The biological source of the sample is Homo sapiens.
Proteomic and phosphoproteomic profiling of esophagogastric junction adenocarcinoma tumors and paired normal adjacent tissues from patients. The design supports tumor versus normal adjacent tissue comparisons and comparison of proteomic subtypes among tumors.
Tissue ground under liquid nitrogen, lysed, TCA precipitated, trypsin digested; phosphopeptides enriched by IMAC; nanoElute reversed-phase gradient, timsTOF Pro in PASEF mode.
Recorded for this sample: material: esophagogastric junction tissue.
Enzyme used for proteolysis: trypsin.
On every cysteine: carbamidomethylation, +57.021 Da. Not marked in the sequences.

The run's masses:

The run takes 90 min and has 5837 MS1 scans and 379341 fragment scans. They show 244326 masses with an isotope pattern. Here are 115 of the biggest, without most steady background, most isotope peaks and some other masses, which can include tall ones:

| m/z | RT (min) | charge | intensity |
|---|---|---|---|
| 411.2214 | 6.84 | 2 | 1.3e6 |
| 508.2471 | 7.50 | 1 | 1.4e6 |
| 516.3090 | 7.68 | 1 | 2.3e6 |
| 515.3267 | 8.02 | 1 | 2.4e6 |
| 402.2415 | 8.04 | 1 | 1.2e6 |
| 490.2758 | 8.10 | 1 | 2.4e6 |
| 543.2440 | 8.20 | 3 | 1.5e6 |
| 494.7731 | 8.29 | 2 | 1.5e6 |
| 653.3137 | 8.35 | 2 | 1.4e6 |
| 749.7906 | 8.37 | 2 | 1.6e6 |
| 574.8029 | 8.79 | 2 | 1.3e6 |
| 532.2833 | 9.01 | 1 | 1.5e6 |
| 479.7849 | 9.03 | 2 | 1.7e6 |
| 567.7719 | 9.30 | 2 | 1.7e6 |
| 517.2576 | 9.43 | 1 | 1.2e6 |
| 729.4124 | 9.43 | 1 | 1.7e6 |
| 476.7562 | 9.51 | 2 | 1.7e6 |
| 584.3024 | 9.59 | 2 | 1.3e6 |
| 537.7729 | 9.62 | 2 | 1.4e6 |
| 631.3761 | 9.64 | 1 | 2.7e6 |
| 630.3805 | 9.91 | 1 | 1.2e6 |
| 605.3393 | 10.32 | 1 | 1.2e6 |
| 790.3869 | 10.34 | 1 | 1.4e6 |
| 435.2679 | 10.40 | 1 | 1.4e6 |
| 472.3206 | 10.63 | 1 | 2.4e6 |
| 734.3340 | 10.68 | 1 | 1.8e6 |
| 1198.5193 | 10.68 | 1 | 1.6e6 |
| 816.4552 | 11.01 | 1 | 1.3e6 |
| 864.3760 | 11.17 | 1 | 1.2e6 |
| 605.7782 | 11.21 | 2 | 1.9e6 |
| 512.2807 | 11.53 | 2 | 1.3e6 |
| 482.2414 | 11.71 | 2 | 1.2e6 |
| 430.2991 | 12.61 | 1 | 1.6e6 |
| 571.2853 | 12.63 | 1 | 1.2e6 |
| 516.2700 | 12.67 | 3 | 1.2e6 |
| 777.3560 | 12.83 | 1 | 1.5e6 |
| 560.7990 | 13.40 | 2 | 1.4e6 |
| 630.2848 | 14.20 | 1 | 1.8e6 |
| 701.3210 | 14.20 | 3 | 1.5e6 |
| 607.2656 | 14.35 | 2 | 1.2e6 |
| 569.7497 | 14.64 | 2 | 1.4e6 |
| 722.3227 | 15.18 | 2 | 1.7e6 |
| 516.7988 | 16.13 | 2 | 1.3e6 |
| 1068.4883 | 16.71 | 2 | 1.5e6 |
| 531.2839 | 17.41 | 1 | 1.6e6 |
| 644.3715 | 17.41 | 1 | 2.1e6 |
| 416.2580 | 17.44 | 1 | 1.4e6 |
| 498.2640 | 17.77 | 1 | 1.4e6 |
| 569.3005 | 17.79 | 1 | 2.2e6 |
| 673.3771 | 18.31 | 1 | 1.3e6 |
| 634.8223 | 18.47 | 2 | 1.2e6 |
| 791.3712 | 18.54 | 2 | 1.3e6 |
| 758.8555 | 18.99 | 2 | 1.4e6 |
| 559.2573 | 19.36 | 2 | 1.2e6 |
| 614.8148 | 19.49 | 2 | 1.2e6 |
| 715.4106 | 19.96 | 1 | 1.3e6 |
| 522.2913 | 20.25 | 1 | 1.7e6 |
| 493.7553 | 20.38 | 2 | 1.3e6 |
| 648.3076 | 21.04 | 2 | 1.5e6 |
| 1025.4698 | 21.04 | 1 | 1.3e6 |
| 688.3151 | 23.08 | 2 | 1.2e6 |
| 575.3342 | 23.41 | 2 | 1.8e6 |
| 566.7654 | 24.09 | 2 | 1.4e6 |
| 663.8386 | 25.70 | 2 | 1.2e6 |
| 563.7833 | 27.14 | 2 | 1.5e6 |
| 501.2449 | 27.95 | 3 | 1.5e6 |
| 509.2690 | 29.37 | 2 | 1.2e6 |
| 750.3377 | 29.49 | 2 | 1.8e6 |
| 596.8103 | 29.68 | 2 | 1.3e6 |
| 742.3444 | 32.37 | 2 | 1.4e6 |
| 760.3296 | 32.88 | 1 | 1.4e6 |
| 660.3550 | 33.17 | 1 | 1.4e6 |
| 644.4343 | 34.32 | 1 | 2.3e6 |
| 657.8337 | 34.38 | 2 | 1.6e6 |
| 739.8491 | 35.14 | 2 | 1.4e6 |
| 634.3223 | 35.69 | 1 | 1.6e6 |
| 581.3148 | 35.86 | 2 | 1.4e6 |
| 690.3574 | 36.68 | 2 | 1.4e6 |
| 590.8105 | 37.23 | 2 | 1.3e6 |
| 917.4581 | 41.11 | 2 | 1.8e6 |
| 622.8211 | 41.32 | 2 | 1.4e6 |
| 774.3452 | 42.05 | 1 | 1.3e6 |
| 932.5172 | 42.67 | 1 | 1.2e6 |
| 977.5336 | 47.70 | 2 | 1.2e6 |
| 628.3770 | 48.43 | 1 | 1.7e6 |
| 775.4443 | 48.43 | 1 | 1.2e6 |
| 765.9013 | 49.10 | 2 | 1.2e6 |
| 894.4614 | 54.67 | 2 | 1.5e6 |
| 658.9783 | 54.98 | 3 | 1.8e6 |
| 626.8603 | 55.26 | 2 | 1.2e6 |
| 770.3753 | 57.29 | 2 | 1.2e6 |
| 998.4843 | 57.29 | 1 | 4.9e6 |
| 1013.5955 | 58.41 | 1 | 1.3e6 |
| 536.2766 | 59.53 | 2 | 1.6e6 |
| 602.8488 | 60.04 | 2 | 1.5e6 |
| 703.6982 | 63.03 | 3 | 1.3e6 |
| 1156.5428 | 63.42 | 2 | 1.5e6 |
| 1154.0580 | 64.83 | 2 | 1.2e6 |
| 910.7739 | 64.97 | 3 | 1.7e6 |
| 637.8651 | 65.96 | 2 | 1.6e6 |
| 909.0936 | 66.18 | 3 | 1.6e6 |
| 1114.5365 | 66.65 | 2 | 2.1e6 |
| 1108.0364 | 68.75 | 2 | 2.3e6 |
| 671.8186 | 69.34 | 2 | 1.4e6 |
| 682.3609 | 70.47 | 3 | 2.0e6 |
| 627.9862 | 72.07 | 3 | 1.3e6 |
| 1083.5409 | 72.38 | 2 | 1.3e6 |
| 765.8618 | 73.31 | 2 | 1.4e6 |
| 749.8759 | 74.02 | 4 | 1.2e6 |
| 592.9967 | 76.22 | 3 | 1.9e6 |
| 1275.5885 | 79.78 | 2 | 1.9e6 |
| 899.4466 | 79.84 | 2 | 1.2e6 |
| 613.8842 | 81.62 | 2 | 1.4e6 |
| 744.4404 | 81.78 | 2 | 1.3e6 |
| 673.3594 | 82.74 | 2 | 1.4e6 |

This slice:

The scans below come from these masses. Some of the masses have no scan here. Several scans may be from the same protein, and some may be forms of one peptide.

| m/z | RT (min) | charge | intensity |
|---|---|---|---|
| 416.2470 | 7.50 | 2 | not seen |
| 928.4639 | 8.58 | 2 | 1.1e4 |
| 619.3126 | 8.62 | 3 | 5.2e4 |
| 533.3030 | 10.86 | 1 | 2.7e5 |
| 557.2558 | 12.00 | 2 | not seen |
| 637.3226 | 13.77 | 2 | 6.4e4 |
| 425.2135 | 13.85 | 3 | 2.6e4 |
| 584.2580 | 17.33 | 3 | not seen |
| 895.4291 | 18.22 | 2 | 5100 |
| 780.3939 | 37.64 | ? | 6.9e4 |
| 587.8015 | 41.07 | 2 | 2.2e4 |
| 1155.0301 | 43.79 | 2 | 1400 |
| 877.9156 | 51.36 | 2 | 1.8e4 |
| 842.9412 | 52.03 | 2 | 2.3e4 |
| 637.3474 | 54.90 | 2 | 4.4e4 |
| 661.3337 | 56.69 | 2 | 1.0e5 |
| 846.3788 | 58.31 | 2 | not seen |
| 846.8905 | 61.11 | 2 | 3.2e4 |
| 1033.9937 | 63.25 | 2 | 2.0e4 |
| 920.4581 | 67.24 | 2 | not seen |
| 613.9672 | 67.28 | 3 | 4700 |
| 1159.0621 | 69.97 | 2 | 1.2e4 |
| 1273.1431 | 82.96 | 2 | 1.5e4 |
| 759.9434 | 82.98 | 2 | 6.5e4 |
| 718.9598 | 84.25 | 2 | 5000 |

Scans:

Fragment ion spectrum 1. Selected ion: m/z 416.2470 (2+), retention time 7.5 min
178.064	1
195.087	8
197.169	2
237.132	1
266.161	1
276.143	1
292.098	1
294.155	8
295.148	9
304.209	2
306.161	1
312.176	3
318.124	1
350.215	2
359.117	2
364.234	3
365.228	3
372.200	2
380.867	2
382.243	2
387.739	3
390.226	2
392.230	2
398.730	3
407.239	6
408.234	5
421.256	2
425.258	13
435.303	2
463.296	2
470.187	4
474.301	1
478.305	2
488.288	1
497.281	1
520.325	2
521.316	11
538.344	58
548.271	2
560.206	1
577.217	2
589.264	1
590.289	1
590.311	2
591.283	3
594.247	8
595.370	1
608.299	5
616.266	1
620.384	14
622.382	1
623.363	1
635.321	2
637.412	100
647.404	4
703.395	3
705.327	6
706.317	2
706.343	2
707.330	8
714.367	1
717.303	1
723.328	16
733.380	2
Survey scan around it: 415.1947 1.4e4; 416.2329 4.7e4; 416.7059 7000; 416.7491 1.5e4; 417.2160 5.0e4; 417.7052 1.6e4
Interpretation: GHVLLHR
Probability correct: 99%
Source protein: N(G),N(G)-dimethylarginine dimethylaminohydrolase 1 (DDAH1, O94760)
Peaks accounted for: b2 195.09, internal-HV 237.13, a3 266.16, b3-18 276.14, b3 294.16, y2-17 295.15, y2 312.18, internal-HVL 350.22, internal-LLH 364.23, y6^2+ 387.74, b4 407.24, y3-17 408.23, y3 425.26, b5 520.33, y4-17 521.32, y4 538.34, y5-17 620.38, y5 637.41

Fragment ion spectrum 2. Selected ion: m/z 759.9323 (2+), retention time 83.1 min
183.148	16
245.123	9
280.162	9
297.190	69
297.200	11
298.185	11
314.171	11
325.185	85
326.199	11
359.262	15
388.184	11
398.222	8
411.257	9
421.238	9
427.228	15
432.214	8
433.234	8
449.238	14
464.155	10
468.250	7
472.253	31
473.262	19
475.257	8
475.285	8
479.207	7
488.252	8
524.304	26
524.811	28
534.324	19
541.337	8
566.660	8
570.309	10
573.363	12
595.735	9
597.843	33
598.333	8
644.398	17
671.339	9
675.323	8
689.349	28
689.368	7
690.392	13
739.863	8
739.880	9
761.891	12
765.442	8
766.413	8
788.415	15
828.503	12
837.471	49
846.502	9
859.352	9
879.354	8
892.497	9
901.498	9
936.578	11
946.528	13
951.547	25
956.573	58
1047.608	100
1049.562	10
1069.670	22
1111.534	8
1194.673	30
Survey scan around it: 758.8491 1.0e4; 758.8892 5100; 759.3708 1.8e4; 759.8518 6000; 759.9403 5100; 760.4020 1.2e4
Interpretation: (+26)-QGIFPITYVDVIK
Probability correct: 40%
Source protein: Sorbin and SH3 domain-containing protein 1 (SORBS1, Q9BX66), if the peptide is right
Peaks accounted for: a3 297.19, internal-VDV 314.17, b3 325.19, y3 359.26, b4 472.25, internal-PITY 475.26, y9^2+ 524.30, y5 573.36, y10^2+ 597.84, internal-PITYVD 689.35, b7-17 766.41, y7 837.47, y9 1047.61, y10 1194.67

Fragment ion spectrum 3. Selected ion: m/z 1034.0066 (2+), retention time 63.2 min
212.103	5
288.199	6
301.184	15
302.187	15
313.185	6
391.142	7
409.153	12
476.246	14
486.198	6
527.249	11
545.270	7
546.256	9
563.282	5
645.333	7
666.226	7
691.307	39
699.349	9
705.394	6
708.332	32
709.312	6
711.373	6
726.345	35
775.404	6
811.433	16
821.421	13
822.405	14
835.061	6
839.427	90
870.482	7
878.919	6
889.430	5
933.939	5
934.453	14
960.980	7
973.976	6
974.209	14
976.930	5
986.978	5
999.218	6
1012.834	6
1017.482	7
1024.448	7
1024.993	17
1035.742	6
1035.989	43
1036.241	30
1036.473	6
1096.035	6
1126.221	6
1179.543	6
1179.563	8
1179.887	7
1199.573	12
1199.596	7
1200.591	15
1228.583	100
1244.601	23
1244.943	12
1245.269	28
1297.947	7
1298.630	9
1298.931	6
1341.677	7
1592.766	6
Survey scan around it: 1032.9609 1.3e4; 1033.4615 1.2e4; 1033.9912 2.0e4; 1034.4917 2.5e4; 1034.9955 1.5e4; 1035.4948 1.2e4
Interpretation: QALYSYIPQNDDELELR
Probability correct: 99%
Source protein: Sorbin and SH3 domain-containing protein 1 (SORBS1, Q9BX66)
Peaks accounted for: y2 288.20, b3 313.19, b4 476.25, internal-LYSY 527.25, b5-18 545.27, b5-17 546.26, b5 563.28, b6-18 708.33, b6-17 709.31, b6 726.35, a7 811.43, b7-18 821.42, b7-17 822.41, b7 839.43, y7 889.43, y15^2+ 934.45, y16-18^2+ 960.98, precursor-18^2+ 1024.99, y10 1228.58, y11 1341.68

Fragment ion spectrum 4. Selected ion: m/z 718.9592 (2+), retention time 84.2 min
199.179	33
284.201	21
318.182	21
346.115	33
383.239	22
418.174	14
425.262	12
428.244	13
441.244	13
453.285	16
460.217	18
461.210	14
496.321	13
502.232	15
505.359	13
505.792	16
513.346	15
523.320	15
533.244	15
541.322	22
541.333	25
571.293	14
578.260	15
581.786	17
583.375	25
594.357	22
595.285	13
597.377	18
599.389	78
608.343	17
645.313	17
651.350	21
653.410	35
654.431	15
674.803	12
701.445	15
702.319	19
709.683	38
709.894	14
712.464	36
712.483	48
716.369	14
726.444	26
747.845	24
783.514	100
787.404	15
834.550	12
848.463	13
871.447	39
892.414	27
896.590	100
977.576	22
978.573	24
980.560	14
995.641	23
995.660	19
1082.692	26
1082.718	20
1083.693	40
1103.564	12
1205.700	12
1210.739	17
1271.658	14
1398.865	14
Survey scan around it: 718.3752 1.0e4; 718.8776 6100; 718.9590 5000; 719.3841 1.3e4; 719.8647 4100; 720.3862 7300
Interpretation: LLGASVLALPLLTR
Probability correct: 99%
Source protein: Protein-S-isoprenylcysteine O-methyltransferase (ICMT, O60725)
Peaks accounted for: a2 199.18, b3 284.20, b6-18 523.32, b6 541.33, y12-17^2+ 597.38, y5 599.39, y13-18^2+ 653.41, b7 654.43, y6 712.46, y7 783.51, y8 896.59, y9 995.66, y10 1082.69, y12 1210.74

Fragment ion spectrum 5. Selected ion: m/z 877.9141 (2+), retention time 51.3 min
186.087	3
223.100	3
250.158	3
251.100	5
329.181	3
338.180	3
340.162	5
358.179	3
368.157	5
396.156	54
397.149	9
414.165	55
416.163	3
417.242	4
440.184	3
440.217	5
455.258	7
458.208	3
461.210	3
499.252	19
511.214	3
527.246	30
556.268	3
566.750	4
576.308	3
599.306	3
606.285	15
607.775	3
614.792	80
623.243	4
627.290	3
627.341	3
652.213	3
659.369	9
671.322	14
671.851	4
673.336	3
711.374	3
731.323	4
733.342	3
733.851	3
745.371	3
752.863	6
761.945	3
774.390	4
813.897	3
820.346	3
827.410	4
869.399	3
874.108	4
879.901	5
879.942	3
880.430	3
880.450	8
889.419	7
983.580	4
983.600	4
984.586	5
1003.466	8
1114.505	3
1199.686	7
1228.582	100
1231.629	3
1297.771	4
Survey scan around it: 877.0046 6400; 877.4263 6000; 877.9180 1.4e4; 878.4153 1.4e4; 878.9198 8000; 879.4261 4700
Against scan 3, this peptide measures about 312.18 Da lighter. Recurring here: that scan's y7 and y10. Moved by the same mass: scan 3's b5 to 251.10 (b2 here), b6 to 414.17 (b3 here), b7 to 527.25 (b4 here).
Interpretation: YSYIPQNDDELELR
Probability correct: 99%
Source protein: Sorbin and SH3 domain-containing protein 1 (SORBS1, Q9BX66)
Peaks accounted for: b2 251.10, internal-PQN 340.16, b3-18 396.16, b3 414.17, y3 417.24, a4 499.25, b4 527.25, b5-18 606.29, y10^2+ 614.79, y5 659.37, y11^2+ 671.32, y12^2+ 752.86, y6 774.39, precursor-17^2+ 869.40, y7 889.42, y8 1003.47, y9-17 1114.51, y10 1228.58

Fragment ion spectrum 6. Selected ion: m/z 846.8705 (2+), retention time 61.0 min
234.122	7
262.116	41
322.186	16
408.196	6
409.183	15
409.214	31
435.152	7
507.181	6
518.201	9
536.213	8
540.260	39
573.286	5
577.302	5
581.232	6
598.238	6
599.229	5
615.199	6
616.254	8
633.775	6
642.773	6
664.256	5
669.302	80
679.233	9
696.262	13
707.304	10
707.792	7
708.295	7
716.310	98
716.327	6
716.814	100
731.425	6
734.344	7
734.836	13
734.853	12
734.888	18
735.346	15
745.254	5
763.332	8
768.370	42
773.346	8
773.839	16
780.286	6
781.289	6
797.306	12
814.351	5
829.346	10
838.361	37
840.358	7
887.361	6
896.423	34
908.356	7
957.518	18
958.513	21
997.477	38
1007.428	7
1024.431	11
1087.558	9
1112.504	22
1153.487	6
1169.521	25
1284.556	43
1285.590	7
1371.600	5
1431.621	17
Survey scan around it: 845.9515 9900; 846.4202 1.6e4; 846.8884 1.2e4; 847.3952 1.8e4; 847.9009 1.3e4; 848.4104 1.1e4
Interpretation: FNFN(deam)GDTQVEMSFR
Probability correct: 99%
Source protein: Sorbin and SH3 domain-containing protein 1 (SORBS1, Q9BX66)
Peaks accounted for: a2 234.12, b2 262.12, y2 322.19, b3 409.18, y3 409.21, internal-FN(deam)GD 435.15, b4-17 507.18, y4 540.26, b5 581.23, y11-18^2+ 633.78, y11^2+ 642.77, y5 669.30, b6-17 679.23, b6 696.26, y12-18^2+ 707.30, y12-17^2+ 707.79, y12-17^2+ iso1 708.30, y12^2+ 716.31, y12^2+ iso1 716.81, y6 768.37, y13^2+ 773.35, b7-17 780.29, b7 797.31, precursor-17^2+ 838.36, y7 896.42, b8-17 908.36, y8 997.48, b9 1024.43, y9 1112.50, b10 1153.49, y10 1169.52, y11 1284.56, y12 1431.62

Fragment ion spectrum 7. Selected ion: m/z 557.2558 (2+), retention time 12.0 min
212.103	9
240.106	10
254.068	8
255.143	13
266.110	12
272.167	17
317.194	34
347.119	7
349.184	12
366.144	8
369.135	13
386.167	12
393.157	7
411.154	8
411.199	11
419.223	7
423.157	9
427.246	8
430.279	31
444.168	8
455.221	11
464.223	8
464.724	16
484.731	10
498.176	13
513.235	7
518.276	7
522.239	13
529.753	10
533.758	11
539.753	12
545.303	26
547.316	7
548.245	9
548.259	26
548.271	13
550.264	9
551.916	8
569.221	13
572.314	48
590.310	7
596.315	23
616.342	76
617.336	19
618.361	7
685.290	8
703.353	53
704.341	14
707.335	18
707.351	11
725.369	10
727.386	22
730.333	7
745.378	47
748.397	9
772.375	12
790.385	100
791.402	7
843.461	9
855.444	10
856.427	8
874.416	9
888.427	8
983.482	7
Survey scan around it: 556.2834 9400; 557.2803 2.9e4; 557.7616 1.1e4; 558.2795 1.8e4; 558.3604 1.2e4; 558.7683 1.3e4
Interpretation: (pyro)-EQEEADIAAR
Probability correct: 75%
Source protein: Sorbin and SH3 domain-containing protein 1 (SORBS1, Q9BX66), if the peptide is right
Peaks accounted for: a2 212.10, y3 317.19, b3 369.14, y4 430.28, b4 498.18, y5 545.30, precursor-18^2+ 548.26, b5 569.22, y6 616.34, y7-18 727.39, y7 745.38, y8-18 856.43, y8 874.42

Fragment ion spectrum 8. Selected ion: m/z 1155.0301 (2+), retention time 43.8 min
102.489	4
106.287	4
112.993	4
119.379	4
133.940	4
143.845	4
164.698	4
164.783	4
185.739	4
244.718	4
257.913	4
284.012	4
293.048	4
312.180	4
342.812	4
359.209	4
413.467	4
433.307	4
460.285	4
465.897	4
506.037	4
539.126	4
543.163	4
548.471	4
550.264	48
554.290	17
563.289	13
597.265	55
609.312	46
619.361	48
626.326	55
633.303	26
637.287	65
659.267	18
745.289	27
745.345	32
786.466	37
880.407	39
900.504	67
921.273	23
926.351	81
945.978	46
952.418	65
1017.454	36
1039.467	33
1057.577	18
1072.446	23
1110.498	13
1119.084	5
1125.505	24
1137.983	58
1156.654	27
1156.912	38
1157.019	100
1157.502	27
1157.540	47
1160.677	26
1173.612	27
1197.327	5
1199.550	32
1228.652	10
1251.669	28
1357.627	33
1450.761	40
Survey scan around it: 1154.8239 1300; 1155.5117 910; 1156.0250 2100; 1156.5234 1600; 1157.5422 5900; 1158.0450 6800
Interpretation: SLGQASEADPSGVASIACSSCVR
Probability correct: 60%
Source protein: Apoptosis regulatory protein Siva (SIVA1, O15304), if the peptide is right
Peaks accounted for: y8 952.42, y20-18^2+ 1017.45, y9 1039.47, y10 1110.50, b13 1199.55, b15 1357.63

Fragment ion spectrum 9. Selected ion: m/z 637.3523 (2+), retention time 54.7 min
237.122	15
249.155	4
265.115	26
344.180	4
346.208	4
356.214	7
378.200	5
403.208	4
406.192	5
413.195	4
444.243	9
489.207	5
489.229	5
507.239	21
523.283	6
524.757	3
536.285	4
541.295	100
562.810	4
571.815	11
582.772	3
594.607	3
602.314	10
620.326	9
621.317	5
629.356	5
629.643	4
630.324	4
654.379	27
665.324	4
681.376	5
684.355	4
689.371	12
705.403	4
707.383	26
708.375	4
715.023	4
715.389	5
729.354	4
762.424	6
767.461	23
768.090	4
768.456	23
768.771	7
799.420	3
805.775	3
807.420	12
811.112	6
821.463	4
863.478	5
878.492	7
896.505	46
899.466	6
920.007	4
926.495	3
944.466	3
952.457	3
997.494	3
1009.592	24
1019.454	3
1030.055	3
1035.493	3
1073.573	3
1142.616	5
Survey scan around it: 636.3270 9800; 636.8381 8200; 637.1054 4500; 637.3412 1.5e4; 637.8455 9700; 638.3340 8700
Interpretation: TYIELLPPAEK
Probability correct: 99%
Source protein: Sorbin and SH3 domain-containing protein 1 (SORBS1, Q9BX66)
Peaks accounted for: a2 237.12, b2 265.12, internal-IEL 356.21, b3 378.20, internal-YIE 406.19, y4 444.24, b4-18 489.23, b4 507.24, y5-18 523.28, y5 541.30, b5-18 602.31, b5 620.33, y6 654.38, y7 767.46, y8-18 878.49, y8 896.51, y9 1009.59

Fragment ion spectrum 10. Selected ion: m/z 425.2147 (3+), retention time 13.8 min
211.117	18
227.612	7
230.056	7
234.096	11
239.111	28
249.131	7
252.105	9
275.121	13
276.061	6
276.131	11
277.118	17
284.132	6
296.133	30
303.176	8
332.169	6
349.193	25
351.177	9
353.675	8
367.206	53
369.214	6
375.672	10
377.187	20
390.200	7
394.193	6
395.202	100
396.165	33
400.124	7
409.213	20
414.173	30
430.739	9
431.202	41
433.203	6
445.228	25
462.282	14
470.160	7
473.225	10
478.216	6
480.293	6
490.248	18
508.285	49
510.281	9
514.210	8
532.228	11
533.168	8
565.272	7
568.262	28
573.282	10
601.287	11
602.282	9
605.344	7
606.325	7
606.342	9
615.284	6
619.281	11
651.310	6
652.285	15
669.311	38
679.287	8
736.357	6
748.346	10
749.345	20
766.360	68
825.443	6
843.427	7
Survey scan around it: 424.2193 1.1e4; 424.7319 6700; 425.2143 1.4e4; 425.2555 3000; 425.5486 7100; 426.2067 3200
Interpretation: HTGVIPTHHQF
Probability correct: 99%
Source protein: Sorbin and SH3 domain-containing protein 1 (SORBS1, Q9BX66)
Peaks accounted for: a2 211.12, b2 239.11, internal-HH 275.12, y2-18 276.13, y2-17 277.12, b3 296.13, b6^2+ 303.18, a4 367.21, b4-18 377.19, b4 395.20, y3-17 414.17, y3 431.20, internal-PTHH 473.23, a5 480.29, b5 508.29, y4 568.26, b6 605.34, y5-18 651.31, y5-17 652.29, y5 669.31, y6-18 748.35, y6-17 749.35, y6 766.36, b8-18 825.44

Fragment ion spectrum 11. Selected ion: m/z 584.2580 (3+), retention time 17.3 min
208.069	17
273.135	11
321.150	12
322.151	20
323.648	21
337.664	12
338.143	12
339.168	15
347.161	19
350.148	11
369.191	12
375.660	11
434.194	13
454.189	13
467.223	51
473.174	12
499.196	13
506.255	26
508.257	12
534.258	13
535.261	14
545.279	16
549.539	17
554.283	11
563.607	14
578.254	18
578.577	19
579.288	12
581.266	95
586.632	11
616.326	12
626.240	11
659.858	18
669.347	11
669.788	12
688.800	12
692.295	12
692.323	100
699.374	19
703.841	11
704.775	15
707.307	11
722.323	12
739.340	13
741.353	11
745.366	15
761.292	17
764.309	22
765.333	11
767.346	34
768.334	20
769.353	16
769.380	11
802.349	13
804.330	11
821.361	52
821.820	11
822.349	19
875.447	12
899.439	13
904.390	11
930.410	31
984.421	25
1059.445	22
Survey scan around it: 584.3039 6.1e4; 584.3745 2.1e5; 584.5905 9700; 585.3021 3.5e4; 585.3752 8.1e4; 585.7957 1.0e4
Interpretation: QID(-h2o)QNWYEGEHHGR
Probability correct: 70%
Source protein: Sorbin and SH3 domain-containing protein 1 (SORBS1, Q9BX66), if the peptide is right
Peaks accounted for: b3-18 321.15, y6-18^2+ 337.66, b3 339.17, internal-WY 350.15, b4 467.22, y4 506.26, precursor-18^3+ 578.25, precursor-17^3+ 578.58, b5 581.27, y6 692.32, b6 767.35, y7-17 804.33, y7 821.36, b7 930.41, y8 984.42, b8 1059.45

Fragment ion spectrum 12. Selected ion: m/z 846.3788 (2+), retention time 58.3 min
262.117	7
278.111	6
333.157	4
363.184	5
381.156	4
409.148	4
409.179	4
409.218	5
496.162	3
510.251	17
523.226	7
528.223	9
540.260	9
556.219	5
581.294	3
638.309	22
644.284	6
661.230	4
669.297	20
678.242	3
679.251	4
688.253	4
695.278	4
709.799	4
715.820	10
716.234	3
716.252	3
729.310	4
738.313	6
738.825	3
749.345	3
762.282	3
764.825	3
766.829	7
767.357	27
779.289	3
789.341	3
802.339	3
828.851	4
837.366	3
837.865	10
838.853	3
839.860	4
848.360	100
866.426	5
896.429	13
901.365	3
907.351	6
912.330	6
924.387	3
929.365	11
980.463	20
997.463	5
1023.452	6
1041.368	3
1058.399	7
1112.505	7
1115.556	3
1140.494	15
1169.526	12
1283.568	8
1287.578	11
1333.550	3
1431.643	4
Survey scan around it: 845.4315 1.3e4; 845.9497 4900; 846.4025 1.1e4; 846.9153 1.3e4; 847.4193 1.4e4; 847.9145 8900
Relative to scan 6, this peptide measures about 0.98 Da lighter. Shared peaks include scan 6's b2, y3, y4, y5, y7, y9 and y10. Moved by the same mass, divided by the ion's charge: scan 6's b6 to 695.28, b9 to 1023.45, y11 to 1283.57, y12^2+ to 715.82.
Interpretation: FNFNGDTQVEMSFR
Probability correct: 99%
Source protein: Sorbin and SH3 domain-containing protein 1 (SORBS1, Q9BX66)
Peaks accounted for: b2 262.12, y3 409.22, b4 523.23, y4 540.26, y5 669.30, b6 695.28, y12^2+ 715.82, precursor-18^2+ 837.37, precursor-17^2+ 837.87, y7 896.43, b8-17 907.35, b8 924.39, b9 1023.45, y9 1112.51, y10 1169.53, y11 1283.57

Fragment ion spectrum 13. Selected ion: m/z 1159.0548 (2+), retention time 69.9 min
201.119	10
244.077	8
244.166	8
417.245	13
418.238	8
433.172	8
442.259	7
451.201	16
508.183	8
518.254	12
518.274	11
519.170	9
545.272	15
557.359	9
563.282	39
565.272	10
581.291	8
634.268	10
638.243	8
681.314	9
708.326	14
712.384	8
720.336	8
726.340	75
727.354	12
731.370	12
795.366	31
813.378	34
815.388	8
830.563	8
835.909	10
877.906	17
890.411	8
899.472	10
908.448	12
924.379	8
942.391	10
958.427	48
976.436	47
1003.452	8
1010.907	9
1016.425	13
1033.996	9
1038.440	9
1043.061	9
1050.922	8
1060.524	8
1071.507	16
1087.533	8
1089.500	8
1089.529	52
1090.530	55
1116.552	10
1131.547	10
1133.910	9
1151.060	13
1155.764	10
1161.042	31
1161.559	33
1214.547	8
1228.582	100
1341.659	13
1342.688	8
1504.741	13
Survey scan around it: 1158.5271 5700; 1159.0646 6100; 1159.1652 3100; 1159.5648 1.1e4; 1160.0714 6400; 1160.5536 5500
Relative to scan 3, the neutral mass is about 250.10 Da heavier. Shared peaks include that scan's y10 and y11. Moved by the same mass: that scan's b3 to 563.28 (b5 here), b4 to 726.34 (b6 here), b5 to 813.38 (b7 here), b6 to 976.44 (b8 here), b7 to 1089.53 (b9 here).
Interpretation: SYQALYSYIPQNDDELELR
Probability correct: 99%
Source protein: Sorbin and SH3 domain-containing protein 1 (SORBS1, Q9BX66)
Peaks accounted for: y3 417.25, b4-17 433.17, b5-18 545.27, b5 563.28, b6-18 708.33, b6 726.34, b7-18 795.37, b7 813.38, y14^2+ 877.91, b8-18 958.43, b8 976.44, y8 1003.45, y17^2+ 1034.00, b9-18 1071.51, b9 1089.53, b9 iso1 1090.53, y9 1131.55, y10 1228.58, y11 1341.66, y12 1504.74

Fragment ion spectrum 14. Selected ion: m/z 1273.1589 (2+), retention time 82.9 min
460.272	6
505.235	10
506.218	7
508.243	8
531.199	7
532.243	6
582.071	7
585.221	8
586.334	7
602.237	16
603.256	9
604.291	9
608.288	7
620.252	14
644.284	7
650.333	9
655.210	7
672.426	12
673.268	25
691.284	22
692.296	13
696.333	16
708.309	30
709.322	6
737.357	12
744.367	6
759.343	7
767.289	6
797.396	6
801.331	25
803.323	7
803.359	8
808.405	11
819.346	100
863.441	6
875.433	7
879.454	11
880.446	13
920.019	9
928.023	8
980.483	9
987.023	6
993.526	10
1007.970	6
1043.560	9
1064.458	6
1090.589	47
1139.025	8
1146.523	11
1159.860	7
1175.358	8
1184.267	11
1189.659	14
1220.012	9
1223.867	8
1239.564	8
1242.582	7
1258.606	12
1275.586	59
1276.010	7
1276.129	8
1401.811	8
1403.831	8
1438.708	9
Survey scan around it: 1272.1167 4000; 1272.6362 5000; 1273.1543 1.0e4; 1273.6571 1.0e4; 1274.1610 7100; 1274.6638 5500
Interpretation: DATSSSAAQPEVIVVPLYLVNTDR
Probability correct: 90%
Source protein: Sorbin and SH3 domain-containing protein 1 (SORBS1, Q9BX66)
Peaks accounted for: y4 505.24, b6-18 531.20, b7-18 602.24, b7 620.25, b8-18 673.27, b8 691.28, b9-18 801.33, b9 819.35, y7 880.45, y16^2+ 928.02, y8 993.53, y9 1090.59, y10 1189.66, b13-18 1239.56, y12 1401.81, b15-17 1438.71

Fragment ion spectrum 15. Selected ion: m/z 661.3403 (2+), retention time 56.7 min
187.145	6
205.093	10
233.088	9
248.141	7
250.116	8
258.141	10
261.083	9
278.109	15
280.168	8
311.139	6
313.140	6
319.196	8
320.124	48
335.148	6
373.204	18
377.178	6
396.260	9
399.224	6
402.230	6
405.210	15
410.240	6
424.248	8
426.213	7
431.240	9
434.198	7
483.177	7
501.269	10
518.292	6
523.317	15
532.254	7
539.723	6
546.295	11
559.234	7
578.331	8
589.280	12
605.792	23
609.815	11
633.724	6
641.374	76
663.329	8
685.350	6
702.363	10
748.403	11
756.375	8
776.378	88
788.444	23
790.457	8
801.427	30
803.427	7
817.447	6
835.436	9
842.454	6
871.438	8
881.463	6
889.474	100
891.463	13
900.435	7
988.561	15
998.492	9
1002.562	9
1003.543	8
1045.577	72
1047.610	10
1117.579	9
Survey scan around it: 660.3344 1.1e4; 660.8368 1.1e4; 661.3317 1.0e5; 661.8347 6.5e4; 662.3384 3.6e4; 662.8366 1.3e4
Interpretation: FGDLLNIDDTAK
Probability correct: 90%
Source protein: Sorbin and SH3 domain-containing protein 1 (SORBS1, Q9BX66)
Peaks accounted for: y3 319.20, b3 320.12, internal-GDLL 399.22, b5 546.30, y7 776.38, y8-18 871.44, y8 889.47, y9 1002.56, y10 1117.58

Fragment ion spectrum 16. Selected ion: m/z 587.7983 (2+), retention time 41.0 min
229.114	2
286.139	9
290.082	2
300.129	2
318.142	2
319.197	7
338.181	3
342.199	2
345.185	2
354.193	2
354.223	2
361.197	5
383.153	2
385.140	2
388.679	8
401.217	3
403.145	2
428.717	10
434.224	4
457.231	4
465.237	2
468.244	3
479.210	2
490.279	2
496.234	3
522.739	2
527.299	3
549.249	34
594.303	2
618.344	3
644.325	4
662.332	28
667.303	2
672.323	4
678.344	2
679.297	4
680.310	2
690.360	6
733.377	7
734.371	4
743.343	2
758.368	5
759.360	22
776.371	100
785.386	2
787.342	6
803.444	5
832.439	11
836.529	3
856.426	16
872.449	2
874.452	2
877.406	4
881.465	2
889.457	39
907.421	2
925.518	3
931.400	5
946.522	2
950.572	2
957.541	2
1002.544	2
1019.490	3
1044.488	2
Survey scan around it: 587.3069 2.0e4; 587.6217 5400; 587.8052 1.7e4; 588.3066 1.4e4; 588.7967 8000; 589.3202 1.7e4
Relative to scan 15, this peptide measures about 147.08 Da lighter. Recurring here: scan 15's y3, y7, y8 and y9.
Interpretation: GDLLNIDDTAK
Probability correct: 99%
Source protein: Sorbin and SH3 domain-containing protein 1 (SORBS1, Q9BX66)
Peaks accounted for: b3 286.14, y3 319.20, internal-DLL 342.20, internal-DDTA 403.15, y4 434.22, b5-17 496.23, y5 549.25, y6-18 644.33, y6 662.33, y7-18 758.37, y7 776.37, y8 889.46, y9 1002.54

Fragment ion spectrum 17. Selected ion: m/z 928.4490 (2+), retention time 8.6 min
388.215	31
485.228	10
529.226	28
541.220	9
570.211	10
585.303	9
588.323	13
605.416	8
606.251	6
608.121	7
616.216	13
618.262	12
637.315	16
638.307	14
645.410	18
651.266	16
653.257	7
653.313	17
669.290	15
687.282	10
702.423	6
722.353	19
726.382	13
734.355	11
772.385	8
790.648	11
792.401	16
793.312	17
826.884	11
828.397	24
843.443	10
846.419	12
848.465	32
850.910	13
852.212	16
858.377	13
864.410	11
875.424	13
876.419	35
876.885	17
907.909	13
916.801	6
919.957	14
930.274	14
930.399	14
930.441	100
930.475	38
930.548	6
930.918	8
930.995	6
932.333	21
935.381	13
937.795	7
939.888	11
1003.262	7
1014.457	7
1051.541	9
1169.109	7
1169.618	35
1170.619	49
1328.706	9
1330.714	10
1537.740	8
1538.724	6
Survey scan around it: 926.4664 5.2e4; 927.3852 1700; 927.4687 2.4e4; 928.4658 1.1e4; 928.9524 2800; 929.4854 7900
Interpretation: VGEQDSAPTQEKPTSPGK
Probability correct: 90%
Source protein: Sorbin and SH3 domain-containing protein 1 (SORBS1, Q9BX66)
Peaks accounted for: y4 388.22, b5 529.23, y11^2+ 585.30, b7-18 669.29, b7 687.28, b16^2+ 826.88, y8 843.44, precursor-17^2+ 919.96, y11 1169.62, y11 iso1 1170.62, b15-18 1537.74, b15-17 1538.72

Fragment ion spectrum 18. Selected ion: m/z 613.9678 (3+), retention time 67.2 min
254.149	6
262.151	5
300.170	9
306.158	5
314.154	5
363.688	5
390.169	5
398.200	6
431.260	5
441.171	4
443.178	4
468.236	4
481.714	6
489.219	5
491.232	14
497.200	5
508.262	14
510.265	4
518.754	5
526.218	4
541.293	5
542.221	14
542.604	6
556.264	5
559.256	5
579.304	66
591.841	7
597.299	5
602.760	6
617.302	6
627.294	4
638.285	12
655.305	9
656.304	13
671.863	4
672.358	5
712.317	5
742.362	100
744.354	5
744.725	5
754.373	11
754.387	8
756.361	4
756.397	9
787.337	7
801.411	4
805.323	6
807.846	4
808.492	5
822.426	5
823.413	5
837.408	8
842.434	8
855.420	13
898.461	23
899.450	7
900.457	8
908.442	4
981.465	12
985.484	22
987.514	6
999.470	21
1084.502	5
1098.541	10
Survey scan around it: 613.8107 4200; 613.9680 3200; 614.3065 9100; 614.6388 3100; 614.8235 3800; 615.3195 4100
Interpretation: SDTHTLVTSGVYAWFR
Probability correct: 99%
Source protein: Protein-S-isoprenylcysteine O-methyltransferase (ICMT, O60725)
Peaks accounted for: b4 441.17, y3-17 491.23, y3 508.26, b5 542.22, y4 579.30, b6 655.31, y5 742.36, b7 754.37, b8-18 837.41, b8 855.42, y7 898.46, b10-18 981.47, y8 985.48, b10 999.47, b11 1098.54

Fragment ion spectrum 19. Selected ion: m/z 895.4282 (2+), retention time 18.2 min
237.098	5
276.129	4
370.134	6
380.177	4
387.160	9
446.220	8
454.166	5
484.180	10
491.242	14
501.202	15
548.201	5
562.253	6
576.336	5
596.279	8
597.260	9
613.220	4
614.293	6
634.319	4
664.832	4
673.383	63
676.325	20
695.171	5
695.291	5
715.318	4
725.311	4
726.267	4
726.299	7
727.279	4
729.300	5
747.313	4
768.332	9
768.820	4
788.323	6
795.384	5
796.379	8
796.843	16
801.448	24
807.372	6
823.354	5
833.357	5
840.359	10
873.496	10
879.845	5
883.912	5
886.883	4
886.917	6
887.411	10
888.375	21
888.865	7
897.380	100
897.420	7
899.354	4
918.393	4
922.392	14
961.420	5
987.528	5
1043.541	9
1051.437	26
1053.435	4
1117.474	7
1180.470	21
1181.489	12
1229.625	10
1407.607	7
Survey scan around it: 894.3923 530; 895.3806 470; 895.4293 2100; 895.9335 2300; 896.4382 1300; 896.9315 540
Interpretation: LSSSADAN(deam)GNAQPSSLAAK
Probability correct: 80%
Source protein: Sorbin and SH3 domain-containing protein 1 (SORBS1, Q9BX66), if the peptide is right
Peaks accounted for: b5 446.22, y6 576.34, y7 673.38, b8-18 729.30, b8 747.31, y17^2+ 795.38, y8 801.45, precursor-17^2+ 886.92, precursor-17^2+ iso1 887.41, b10 918.39, y11 1043.54, b12 1117.47, y13 1229.63

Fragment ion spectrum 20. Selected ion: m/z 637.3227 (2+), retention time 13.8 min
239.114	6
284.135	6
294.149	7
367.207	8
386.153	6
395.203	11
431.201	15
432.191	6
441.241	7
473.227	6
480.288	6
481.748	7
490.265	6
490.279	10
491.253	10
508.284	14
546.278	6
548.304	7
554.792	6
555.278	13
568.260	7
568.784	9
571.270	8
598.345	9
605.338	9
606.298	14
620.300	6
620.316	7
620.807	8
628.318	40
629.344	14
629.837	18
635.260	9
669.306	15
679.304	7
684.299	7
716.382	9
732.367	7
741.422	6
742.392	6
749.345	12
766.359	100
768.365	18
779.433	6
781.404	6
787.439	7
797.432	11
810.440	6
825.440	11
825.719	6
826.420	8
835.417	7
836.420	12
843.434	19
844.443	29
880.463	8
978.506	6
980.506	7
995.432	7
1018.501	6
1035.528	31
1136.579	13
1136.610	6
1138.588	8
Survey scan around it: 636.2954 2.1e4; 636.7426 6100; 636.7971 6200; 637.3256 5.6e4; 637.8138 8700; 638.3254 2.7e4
The same neutral mass as scan 10, in a different charge state and at about the same time. Recurring here: that scan's b2, b4, b5, b6, y3, y4, y5 and y6.
Interpretation: HTGVIPTHHQF
Probability correct: 99%
Source protein: Sorbin and SH3 domain-containing protein 1 (SORBS1, Q9BX66)
Peaks accounted for: b2 239.11, y2 294.15, a4 367.21, b4 395.20, y3 431.20, internal-PTHH 473.23, a5 480.29, b9-18^2+ 481.75, b5-18 490.28, b5 508.28, b10-17^2+ 546.28, b10^2+ 554.79, y4 568.26, y10^2+ 568.78, b6 605.34, precursor-18^2+ 628.32, y5 669.31, y6-17 749.35, y6 766.36, b8-18 825.44, b8 843.43, y8 978.51, b9 980.51, y9-17 1018.50, y9 1035.53, y10 1136.58

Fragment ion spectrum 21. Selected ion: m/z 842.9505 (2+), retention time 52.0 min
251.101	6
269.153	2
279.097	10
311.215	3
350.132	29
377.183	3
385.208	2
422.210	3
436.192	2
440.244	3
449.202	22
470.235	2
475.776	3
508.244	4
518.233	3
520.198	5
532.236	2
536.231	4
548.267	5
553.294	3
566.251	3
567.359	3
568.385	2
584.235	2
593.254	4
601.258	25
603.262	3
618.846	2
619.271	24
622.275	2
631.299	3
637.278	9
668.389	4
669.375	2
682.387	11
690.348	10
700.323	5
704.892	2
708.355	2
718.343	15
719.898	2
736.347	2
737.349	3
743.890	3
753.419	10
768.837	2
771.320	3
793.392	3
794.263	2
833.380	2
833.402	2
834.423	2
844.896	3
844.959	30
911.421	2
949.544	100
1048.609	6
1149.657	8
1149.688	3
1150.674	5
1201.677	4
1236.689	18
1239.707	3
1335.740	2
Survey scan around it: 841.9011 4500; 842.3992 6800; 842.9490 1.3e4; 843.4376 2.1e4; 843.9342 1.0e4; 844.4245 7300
Interpretation: DYAVSTVPVADGLHLK
Probability correct: 99%
Source protein: N(G),N(G)-dimethylarginine dimethylaminohydrolase 1 (DDAH1, O94760)
Peaks accounted for: a2 251.10, b2 279.10, b3 350.13, internal-STVP 385.21, b4 449.20, b5 536.23, internal-PVADGL 553.29, y5 567.36, y12^2+ 618.85, b6-18 619.27, b6 637.28, y13^2+ 668.39, y6 682.39, a7 708.36, b7-18 718.34, b7 736.35, y7 753.42, b8 833.40, precursor-17^2+ 834.42, y9 949.54, y10 1048.61, y11 1149.66, y12 1236.69, y13 1335.74

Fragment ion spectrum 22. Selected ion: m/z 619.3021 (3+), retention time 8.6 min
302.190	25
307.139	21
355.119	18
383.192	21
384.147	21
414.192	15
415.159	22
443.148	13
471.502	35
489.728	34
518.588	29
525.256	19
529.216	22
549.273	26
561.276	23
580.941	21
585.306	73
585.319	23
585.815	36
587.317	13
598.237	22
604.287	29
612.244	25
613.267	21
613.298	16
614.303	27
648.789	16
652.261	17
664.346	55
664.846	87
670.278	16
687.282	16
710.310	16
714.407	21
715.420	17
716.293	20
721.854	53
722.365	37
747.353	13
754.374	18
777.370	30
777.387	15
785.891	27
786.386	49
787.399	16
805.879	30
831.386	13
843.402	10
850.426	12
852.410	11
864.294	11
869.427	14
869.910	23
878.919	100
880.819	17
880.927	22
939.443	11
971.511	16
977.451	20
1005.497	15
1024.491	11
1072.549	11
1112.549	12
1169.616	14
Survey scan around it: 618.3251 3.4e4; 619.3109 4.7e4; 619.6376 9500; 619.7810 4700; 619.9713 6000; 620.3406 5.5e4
Same neutral mass as scan 17, at another charge and at about the same time. The peaks in common include scan 17's b5, b7, y11 and y11^2+.
Interpretation: VGEQDSAPTQEKPTSPGK
Probability correct: 99%
Source protein: Sorbin and SH3 domain-containing protein 1 (SORBS1, Q9BX66)
Peaks accounted for: internal-PTSP 383.19, b4 414.19, b5 529.22, y11^2+ 585.31, b6-18 598.24, precursor-18^3+ 613.30, y13^2+ 664.35, y13^2+ iso1 664.85, b7-17 670.28, b7 687.28, y7 714.41, y14^2+ 721.85, y15-17^2+ 777.37, y15^2+ 785.89, y15^2+ iso1 786.39, y16^2+ 850.43, y17-18^2+ 869.91, y17^2+ 878.92, y9 971.51, y10 1072.55, y11 1169.62

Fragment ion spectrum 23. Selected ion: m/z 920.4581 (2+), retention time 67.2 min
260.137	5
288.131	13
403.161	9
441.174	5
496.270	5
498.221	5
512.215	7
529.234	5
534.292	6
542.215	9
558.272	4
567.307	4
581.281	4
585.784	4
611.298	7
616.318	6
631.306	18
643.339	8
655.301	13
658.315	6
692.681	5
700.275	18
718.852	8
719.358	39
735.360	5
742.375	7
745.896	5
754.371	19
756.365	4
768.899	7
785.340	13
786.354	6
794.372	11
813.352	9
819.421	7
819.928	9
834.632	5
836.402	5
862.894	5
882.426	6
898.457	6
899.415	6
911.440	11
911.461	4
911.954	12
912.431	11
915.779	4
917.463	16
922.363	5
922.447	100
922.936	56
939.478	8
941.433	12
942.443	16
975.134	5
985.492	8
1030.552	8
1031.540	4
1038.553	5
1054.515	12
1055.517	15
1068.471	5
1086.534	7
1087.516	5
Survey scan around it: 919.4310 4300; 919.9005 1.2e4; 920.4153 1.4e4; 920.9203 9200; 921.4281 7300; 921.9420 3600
Same neutral mass as scan 18, in a different charge state and at about the same time. Shared peaks include that scan's b4, b5, b6, b7, y5, y7 and y8.
Interpretation: SDTHTLVTSGVYAWFR
Probability correct: 99%
Source protein: Protein-S-isoprenylcysteine O-methyltransferase (ICMT, O60725)
Peaks accounted for: b4 441.17, b5 542.22, b12^2+ 631.31, b6 655.30, y5 742.38, b7 754.37, y13^2+ 768.90, y14^2+ 819.42, y14^2+ iso1 819.93, y7 898.46, precursor-18^2+ 911.44, precursor-17^2+ 911.95, b9 942.44, y8 985.49, y9 1086.53
Probable co-eluting peptide: TWDPEGVIFYGDTNPK, charge 2, m/z 919.95; its peaks: b2 288.13, b3 403.16, b7 785.34, y8 941.43, y9 1054.52

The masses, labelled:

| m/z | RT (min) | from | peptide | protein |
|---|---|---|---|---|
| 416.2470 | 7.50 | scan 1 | GHVLLHR | DDAH1 |
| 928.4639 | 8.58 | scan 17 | VGEQDSAPTQEKPTSPGK | SORBS1 |
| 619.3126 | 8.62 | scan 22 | VGEQDSAPTQEKPTSPGK | SORBS1 |
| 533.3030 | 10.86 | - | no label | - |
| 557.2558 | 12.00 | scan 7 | (pyro)-EQEEADIAAR (uncertain) | SORBS1, if the peptide is right |
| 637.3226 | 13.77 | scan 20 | HTGVIPTHHQF | SORBS1 |
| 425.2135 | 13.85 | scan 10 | HTGVIPTHHQF | SORBS1 |
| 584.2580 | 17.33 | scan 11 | QID(-h2o)QNWYEGEHHGR (uncertain) | SORBS1, if the peptide is right |
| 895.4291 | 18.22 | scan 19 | LSSSADAN(deam)GNAQPSSLAAK (uncertain) | SORBS1, if the peptide is right |
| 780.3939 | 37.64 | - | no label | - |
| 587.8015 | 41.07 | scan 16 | GDLLNIDDTAK | SORBS1 |
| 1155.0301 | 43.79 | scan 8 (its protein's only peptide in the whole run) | SLGQASEADPSGVASIACSSCVR (uncertain) | SIVA1, if the peptide is right (rests on one peptide) |
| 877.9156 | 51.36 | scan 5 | YSYIPQNDDELELR | SORBS1 |
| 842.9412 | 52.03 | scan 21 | DYAVSTVPVADGLHLK | DDAH1 |
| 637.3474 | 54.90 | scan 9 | TYIELLPPAEK | SORBS1 |
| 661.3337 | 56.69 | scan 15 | FGDLLNIDDTAK | SORBS1 |
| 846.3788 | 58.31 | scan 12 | FNFNGDTQVEMSFR | SORBS1 |
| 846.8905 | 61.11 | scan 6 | FNFN(deam)GDTQVEMSFR | SORBS1 |
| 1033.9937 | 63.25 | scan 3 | QALYSYIPQNDDELELR | SORBS1 |
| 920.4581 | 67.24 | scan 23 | SDTHTLVTSGVYAWFR | ICMT |
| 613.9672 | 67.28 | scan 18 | SDTHTLVTSGVYAWFR | ICMT |
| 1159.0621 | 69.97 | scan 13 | SYQALYSYIPQNDDELELR | SORBS1 |
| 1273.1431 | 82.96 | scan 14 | DATSSSAAQPEVIVVPLYLVNTDR | SORBS1 |
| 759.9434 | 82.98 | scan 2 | (+26)-QGIFPITYVDVIK (only a guess) | SORBS1, if the peptide is right |
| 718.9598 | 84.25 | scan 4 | LLGASVLALPLLTR | ICMT |

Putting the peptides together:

- Scans 1 and 21: 2 peptides of N(G),N(G)-dimethylarginine dimethylaminohydrolase 1 (DDAH1, O94760). These scans cover residues 160-175 and 231-237 of its 285 residues.
- Scans 3, 5, 6, 9, 10, 12, 13, 14, 15, 16, 17, 20 and 22: 10 peptides of Sorbin and SH3 domain-containing protein 1 (SORBS1, Q9BX66). These scans cover residues 148-171, 336-353, 761-771, 777-788, 845-855, 876-889 and 1235-1253 of its 1292 residues. Scans 2, 7, 11 and 19 may belong here too.
- Scans 4, 18 and 23: 2 peptides of Protein-S-isoprenylcysteine O-methyltransferase (ICMT, O60725). These scans cover residues 22-35 and 194-209 of its 284 residues.